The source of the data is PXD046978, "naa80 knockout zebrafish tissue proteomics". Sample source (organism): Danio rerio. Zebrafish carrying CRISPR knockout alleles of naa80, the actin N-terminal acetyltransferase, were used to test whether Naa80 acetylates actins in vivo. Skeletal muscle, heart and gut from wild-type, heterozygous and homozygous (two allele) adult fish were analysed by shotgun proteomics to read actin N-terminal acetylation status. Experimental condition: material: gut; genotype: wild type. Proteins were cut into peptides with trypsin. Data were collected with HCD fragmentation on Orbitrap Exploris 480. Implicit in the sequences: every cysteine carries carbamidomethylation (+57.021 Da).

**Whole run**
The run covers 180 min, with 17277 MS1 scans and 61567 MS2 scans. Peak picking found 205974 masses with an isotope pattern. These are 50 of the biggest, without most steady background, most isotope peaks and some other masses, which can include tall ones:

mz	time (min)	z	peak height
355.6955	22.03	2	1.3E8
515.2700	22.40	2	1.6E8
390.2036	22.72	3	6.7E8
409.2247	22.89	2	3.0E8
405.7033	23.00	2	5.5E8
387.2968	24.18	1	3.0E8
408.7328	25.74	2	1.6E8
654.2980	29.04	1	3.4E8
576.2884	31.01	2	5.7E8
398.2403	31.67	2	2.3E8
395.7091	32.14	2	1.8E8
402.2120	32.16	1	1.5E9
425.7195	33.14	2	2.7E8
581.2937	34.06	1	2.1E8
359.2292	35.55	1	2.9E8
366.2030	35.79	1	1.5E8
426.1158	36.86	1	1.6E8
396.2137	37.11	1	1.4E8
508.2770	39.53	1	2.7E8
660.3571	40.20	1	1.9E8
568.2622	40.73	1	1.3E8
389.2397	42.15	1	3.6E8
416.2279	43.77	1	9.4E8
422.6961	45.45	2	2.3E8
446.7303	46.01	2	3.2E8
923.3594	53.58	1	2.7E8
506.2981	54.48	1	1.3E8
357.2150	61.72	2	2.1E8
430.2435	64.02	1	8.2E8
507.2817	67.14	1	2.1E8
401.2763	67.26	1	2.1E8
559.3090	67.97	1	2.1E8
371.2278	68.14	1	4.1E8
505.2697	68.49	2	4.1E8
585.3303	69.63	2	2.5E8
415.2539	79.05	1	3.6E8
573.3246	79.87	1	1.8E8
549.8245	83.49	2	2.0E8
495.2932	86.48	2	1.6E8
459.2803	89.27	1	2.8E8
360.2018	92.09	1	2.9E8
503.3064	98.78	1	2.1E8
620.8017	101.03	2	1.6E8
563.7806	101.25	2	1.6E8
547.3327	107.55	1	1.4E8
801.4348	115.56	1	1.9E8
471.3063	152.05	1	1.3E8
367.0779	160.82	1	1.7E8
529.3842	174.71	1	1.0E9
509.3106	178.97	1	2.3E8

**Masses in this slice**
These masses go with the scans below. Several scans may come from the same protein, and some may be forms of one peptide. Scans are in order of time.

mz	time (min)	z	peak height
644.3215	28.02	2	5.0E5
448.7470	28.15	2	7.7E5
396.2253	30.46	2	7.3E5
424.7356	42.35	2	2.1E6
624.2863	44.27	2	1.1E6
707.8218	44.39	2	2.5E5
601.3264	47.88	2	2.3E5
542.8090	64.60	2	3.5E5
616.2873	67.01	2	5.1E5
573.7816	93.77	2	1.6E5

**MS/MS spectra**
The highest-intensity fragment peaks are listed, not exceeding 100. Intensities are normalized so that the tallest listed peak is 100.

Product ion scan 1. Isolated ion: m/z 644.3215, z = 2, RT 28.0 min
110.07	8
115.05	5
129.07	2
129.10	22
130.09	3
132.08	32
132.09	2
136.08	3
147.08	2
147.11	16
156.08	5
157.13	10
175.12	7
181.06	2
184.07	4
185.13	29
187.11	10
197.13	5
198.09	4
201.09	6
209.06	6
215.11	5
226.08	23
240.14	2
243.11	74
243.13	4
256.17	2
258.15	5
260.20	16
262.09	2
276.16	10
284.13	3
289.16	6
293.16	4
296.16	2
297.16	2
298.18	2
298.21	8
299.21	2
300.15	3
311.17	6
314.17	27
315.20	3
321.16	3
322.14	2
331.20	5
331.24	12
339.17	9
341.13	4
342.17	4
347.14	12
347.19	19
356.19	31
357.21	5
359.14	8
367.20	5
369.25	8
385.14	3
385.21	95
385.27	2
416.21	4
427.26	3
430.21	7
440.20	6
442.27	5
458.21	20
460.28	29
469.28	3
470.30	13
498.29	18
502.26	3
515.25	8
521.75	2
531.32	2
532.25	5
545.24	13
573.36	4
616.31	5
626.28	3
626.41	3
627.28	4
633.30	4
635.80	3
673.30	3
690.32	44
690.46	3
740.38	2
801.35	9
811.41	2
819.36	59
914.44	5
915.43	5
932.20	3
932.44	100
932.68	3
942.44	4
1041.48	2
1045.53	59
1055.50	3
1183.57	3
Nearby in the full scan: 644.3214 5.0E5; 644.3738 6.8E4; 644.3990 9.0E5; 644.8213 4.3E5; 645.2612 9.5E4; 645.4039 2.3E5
Sequence: NQIIEGTNENR, high
From: Cytochrome P450 4V2 (cyp4v2b, A0JMN1)
Assignments: 175.12: y1; 215.11: a2; 226.08: b2-NH3; 243.11: b2; 243.13: IE internal; 289.16: y2; 300.15: IEG internal; 339.17: b3-NH3; 356.19: b3; 458.21: y8-NH3²⁺; 469.28: b4; 532.25: y4; 633.30: y5; 690.32: y6; 801.35: y7-H2O; 819.36: y7; 914.44: y8-H2O; 915.43: y8-NH3; 932.44: y8; 1045.53: y9

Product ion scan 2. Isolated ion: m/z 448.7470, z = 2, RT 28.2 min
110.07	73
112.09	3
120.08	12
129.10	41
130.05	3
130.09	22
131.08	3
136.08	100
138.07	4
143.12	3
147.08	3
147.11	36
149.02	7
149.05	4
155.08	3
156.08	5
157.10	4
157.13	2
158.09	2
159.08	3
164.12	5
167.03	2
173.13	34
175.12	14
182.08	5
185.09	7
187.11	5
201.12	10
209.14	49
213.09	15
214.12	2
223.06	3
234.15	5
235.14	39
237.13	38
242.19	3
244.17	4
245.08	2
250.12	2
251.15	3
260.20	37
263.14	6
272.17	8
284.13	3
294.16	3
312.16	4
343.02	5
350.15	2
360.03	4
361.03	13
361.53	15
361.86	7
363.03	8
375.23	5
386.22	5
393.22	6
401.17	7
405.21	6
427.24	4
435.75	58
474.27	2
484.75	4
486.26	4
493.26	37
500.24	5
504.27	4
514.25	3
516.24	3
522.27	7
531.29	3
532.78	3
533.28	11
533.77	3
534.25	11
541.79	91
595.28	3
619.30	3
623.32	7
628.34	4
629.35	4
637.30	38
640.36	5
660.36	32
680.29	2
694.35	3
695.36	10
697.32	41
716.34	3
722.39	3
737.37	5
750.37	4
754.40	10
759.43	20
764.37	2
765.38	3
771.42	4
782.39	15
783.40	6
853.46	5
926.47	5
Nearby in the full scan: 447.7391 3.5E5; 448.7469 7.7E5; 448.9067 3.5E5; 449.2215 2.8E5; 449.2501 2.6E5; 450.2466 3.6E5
Sequence: HVGVEDLK, high
From: Cytochrome P450 4V2 (cyp4v2b, A0JMN1)
Assignments: 110.07: immonium H; 129.10: y1-H2O; 130.09: y1-NH3; 147.11: y1; 209.14: a2; 237.13: b2; 242.19: y2-H2O; 260.20: y2; 294.16: b3; 375.23: y3; 393.22: b4; 401.17: GVED internal; 486.26: y4-H2O; 504.27: y4; 522.27: b5; 637.30: b6; 660.36: y6; 722.39: a7; 750.37: b7; 759.43: y7

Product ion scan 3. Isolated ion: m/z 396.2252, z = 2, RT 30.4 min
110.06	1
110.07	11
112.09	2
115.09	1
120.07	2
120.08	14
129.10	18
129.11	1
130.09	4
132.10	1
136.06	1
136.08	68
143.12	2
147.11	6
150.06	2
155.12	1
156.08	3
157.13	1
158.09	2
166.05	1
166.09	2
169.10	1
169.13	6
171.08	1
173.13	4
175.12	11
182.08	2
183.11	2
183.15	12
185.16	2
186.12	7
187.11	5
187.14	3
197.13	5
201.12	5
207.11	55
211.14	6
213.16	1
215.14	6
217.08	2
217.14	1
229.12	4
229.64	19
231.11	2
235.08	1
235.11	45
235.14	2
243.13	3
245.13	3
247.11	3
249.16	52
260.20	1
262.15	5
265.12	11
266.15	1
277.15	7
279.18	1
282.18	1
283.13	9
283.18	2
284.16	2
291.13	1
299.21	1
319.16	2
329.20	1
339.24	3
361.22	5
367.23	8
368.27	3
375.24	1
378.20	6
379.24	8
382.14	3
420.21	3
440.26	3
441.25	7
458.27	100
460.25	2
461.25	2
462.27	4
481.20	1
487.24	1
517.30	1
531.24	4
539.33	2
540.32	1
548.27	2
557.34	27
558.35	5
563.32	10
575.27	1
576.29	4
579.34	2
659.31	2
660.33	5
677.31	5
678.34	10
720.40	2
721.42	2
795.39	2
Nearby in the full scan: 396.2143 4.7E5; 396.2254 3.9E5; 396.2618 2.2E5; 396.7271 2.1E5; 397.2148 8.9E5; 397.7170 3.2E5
Sequence: AYVPVSR, high
From: Ribose-5-phosphate isomerase (rpia, Q5U3H4)
Assignments: 112.09: immonium R-NH3; 129.11: immonium R; 136.08: immonium Y; 158.09: y1-NH3; 169.10: VS-H2O internal; 169.13: VP-CO internal; 175.12: y1; 187.11: VS internal; 197.13: VP internal; 207.11: a2; 229.64: y4²⁺; 235.11: b2; 245.13: y2-NH3; 262.15: y2; 279.18: y5²⁺; 361.22: y3; 440.26: y4-H2O; 441.25: y4-NH3; 458.27: y4; 539.33: y5-H2O; 557.34: y5; 720.40: y6

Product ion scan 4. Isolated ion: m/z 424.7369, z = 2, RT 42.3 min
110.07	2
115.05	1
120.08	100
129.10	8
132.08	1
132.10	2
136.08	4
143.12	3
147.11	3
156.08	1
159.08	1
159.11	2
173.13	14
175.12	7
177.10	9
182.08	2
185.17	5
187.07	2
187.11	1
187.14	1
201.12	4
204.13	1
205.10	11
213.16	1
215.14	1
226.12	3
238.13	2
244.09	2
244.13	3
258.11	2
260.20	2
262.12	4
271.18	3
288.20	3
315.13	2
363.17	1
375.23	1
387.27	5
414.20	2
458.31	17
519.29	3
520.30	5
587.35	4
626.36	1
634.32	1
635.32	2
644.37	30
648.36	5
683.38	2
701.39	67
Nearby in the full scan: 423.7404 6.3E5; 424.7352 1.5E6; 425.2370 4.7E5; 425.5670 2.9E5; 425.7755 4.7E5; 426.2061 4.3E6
Sequence: FGGEAVLR, high
From: Ribose-5-phosphate isomerase (rpia, Q5U3H4)
Assignments: 115.05: GG internal; 120.08: immonium F; 159.08: GE-CO internal; 175.12: y1; 177.10: a2; 185.17: VL-CO internal; 187.07: GE internal; 205.10: b2; 213.16: VL internal; 244.09: GGE internal; 258.11: GEA internal; 262.12: b3; 271.18: y2-NH3; 288.20: y2; 315.13: GGEA internal; 387.27: y3; 458.31: y4; 587.35: y5; 626.36: y6-H2O; 644.37: y6; 683.38: y7-H2O; 701.39: y7

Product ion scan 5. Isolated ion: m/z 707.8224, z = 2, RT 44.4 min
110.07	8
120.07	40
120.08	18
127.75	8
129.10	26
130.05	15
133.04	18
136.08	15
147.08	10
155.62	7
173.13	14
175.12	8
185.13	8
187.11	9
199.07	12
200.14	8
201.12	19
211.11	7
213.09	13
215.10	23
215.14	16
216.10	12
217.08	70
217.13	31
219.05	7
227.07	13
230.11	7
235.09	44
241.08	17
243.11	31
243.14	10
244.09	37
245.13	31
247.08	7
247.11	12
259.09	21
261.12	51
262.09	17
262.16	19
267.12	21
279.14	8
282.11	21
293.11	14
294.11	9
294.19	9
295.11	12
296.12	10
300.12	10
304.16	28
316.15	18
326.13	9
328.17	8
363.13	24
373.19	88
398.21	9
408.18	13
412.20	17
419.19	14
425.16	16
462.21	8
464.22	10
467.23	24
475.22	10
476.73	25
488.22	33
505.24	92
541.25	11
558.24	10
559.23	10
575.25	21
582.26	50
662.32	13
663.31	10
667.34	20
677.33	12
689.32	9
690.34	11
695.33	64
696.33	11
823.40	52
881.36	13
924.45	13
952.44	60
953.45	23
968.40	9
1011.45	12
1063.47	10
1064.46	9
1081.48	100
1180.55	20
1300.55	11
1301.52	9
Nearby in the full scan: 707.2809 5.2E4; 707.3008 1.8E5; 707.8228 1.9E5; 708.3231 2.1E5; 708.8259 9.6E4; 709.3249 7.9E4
Sequence: LSHEDIQEEVDT, high
From: Cytochrome P450 4V2 (cyp4v2b, A0JMN1)
Assignments: 110.07: immonium H; 120.07: y1; 173.13: a2; 201.12: b2; 217.08: y2-H2O; 235.09: y2; 316.15: y3-H2O; 412.20: b7²⁺; 467.23: b4; 476.73: b8²⁺; 541.25: b9²⁺; 582.26: b5; 667.34: a6; 677.33: b6-H2O; 695.33: b6; 823.40: b7; 924.45: a8; 952.44: b8; 1063.47: b9-H2O; 1064.46: b9-NH3; 1081.48: b9; 1180.55: b10

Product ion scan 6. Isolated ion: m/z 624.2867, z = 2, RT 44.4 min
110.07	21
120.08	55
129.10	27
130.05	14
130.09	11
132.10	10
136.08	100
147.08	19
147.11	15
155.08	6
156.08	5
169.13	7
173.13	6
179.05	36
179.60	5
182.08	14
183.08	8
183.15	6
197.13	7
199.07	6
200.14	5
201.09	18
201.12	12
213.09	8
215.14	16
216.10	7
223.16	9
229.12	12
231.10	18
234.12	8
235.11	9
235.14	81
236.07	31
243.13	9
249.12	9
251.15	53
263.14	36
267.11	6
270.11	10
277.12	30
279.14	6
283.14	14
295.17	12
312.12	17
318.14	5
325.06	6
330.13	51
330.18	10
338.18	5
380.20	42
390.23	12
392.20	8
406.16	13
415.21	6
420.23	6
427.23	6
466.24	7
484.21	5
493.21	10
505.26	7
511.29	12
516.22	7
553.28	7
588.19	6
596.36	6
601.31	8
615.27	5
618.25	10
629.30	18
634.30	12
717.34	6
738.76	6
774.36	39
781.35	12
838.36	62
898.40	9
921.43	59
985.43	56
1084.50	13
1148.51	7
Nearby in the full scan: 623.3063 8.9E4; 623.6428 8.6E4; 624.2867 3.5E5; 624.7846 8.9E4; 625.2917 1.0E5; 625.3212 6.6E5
Sequence: VYFGM(+15.99)EDGSVK, high
From: Ribose-5-phosphate isomerase (rpia, Q5U3H4)
Assignments: 120.08: immonium F; 129.10: y1-H2O; 130.09: y1-NH3; 136.08: immonium Y; 147.11: y1; 235.14: a2; 263.14: b2; 390.23: y4; 392.20: b3-H2O; 484.21: y9-H2O²⁺; 493.21: y9²⁺; 505.26: y5; 634.30: y6; 717.34: y7-CH4SO; 774.36: y8-CH4SO; 781.35: y7; 838.36: y8; 921.43: y9-CH4SO; 985.43: y9; 1084.50: y10-CH4SO; 1148.51: y10

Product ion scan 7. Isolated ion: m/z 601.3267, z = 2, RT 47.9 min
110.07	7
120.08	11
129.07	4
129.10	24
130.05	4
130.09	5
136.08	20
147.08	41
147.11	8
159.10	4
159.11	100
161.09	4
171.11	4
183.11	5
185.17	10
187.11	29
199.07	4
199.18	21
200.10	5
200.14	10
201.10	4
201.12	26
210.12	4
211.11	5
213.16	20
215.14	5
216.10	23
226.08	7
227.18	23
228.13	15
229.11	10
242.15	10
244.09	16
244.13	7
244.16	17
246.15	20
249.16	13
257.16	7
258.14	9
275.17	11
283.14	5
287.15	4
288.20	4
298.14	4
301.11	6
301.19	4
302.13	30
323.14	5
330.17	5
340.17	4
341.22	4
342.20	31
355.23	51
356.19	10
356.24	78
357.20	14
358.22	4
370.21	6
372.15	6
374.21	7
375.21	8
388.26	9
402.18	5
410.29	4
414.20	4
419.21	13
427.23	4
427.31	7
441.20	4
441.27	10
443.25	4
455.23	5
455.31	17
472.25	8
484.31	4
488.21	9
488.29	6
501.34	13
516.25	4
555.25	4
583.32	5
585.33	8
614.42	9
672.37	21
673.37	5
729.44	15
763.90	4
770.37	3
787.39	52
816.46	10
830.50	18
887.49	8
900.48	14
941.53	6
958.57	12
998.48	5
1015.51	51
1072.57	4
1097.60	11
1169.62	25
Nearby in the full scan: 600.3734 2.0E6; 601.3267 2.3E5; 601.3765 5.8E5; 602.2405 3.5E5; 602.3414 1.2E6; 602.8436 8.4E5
Sequence: NEQTDILIQK, fairly high
From: Cytochrome P450 4V2 (cyp4v2b, A0JMN1)
Assignments: 129.10: y1-H2O; 130.09: y1-NH3; 147.11: y1; 216.10: a2; 226.08: b2-H2O; 244.09: b2; 257.16: y2-H2O; 258.14: y2-NH3; 275.17: y2; 372.15: b3; 388.26: y3; 484.31: y4-NH3; 501.34: y4; 614.42: y5; 830.50: y7; 941.53: y8-NH3

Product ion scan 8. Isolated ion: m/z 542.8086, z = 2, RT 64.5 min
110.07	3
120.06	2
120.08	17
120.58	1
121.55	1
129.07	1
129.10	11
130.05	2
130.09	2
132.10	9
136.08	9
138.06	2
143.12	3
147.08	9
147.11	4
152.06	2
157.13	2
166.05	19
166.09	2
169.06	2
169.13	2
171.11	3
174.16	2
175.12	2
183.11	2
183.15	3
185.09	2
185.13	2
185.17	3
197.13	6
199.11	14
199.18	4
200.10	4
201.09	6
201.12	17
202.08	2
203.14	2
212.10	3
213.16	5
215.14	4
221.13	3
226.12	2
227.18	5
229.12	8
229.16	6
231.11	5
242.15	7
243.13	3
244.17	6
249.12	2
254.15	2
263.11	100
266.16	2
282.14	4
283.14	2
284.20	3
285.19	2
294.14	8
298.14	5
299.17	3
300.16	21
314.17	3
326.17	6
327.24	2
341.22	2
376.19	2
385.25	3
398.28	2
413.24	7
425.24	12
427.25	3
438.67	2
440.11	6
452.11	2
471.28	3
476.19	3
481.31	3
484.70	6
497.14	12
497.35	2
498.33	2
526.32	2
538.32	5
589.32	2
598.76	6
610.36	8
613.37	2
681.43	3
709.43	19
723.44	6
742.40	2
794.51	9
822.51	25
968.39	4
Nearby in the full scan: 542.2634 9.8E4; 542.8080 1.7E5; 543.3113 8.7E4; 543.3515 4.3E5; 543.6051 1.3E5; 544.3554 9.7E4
Sequence: KGVPVEVIPM(+15.99), high
From: Ribose-5-phosphate isomerase (rpia, Q5U3H4)
Assignments: 166.05: y1; 199.11: y2-CH4SO; 254.15: GVP internal; 263.11: y2; 285.19: b3; 326.17: PVE internal; 376.19: y3; 425.24: VPVE internal; 481.31: b5; 538.32: PVEVI internal; 610.36: b6; 681.43: a7; 709.43: b7; 794.51: a8; 822.51: b8

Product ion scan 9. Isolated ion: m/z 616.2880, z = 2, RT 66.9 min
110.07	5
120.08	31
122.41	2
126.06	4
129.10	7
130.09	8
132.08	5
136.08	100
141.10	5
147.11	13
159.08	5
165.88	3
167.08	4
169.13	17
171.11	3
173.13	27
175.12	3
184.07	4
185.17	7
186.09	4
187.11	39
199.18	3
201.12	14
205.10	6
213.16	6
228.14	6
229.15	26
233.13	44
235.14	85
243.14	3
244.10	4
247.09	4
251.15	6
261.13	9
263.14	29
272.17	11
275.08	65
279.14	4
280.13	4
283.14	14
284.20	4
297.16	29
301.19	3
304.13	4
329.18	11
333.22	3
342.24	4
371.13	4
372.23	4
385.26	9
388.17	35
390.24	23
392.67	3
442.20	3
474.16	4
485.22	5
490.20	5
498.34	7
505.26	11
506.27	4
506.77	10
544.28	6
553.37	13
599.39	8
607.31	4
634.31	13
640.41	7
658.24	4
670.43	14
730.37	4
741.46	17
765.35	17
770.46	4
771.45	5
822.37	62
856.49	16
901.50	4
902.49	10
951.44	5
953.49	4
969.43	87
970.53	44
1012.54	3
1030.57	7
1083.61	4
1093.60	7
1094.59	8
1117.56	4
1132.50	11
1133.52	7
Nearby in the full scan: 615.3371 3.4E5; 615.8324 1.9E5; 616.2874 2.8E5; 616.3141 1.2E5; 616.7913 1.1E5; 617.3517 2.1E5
Relative to scan 6, the neutral mass is about 16.00 Da lighter. Shared peaks include that scan's b2, y1, y4, y5 and y6. Moved by the same mass, divided by the ion's charge: scan 6's y7 to 765.35, y8 to 822.37, y9 to 969.43, y9²⁺ to 485.22, y10 to 1132.50.
Sequence: VYFGMEDGSVK, high
From: Ribose-5-phosphate isomerase (rpia, Q5U3H4)
Assignments: 120.08: immonium F; 129.10: y1-H2O; 130.09: y1-NH3; 136.08: immonium Y; 147.11: y1; 187.11: SV internal; 205.10: FG internal; 229.15: y2-NH3; 235.14: a2; 263.14: b2; 333.22: y3; 372.23: y4-H2O; 390.24: y4; 485.22: y9²⁺; 505.26: y5; 634.31: y6; 765.35: y7; 822.37: y8; 951.44: y9-H2O; 969.43: y9; 1132.50: y10

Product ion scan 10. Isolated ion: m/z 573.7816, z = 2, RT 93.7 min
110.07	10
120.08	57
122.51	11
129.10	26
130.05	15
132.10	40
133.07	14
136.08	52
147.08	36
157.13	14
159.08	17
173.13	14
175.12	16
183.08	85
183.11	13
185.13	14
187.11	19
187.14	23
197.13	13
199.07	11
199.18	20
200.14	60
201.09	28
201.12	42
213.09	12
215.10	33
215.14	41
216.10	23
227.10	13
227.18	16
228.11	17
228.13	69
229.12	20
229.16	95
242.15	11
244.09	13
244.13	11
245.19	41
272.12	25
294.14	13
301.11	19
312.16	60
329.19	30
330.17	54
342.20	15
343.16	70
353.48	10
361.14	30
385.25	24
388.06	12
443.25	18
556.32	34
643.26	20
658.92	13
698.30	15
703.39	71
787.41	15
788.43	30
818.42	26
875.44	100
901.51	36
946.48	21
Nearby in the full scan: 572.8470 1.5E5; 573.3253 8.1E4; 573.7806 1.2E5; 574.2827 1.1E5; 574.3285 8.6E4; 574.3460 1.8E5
Sequence: (+42.01)-SAAGDFGNPLR, high
From: RAB6A, member RAS oncogene family (rab6a, A9ULS4)
Assignments: 120.08: immonium F; 130.05: b1; 175.12: y1; 183.08: b2-H2O; 201.09: b2; 244.09: AGD internal; 244.13: a3; 272.12: b3; 385.25: y3; 556.32: y5; 703.39: y6; 818.42: y7; 875.44: y8; 946.48: y9

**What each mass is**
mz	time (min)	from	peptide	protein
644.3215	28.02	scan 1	NQIIEGTNENR	cyp4v2b
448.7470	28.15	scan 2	HVGVEDLK	cyp4v2b
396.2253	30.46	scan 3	AYVPVSR	rpia
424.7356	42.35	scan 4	FGGEAVLR	rpia
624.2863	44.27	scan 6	VYFGM(+15.99)EDGSVK	rpia
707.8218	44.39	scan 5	LSHEDIQEEVDT	cyp4v2b
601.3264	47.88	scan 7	NEQTDILIQK	cyp4v2b
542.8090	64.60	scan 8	KGVPVEVIPM(+15.99)	rpia
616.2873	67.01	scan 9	VYFGMEDGSVK	rpia
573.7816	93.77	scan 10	(+42.01)-SAAGDFGNPLR	rab6a

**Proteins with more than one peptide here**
- Scans 1, 2, 5 and 7: 4 peptides of Cytochrome P450 4V2 (cyp4v2b, A0JMN1). These scans cover residues 68-78, 160-169, 302-313 and 357-364 of its 510 residues.
- Scans 3, 4, 6, 8 and 9: 4 peptides of Ribose-5-phosphate isomerase (rpia, Q5U3H4). These scans cover residues 175-191, 197-204 and 258-268 of its 275 residues.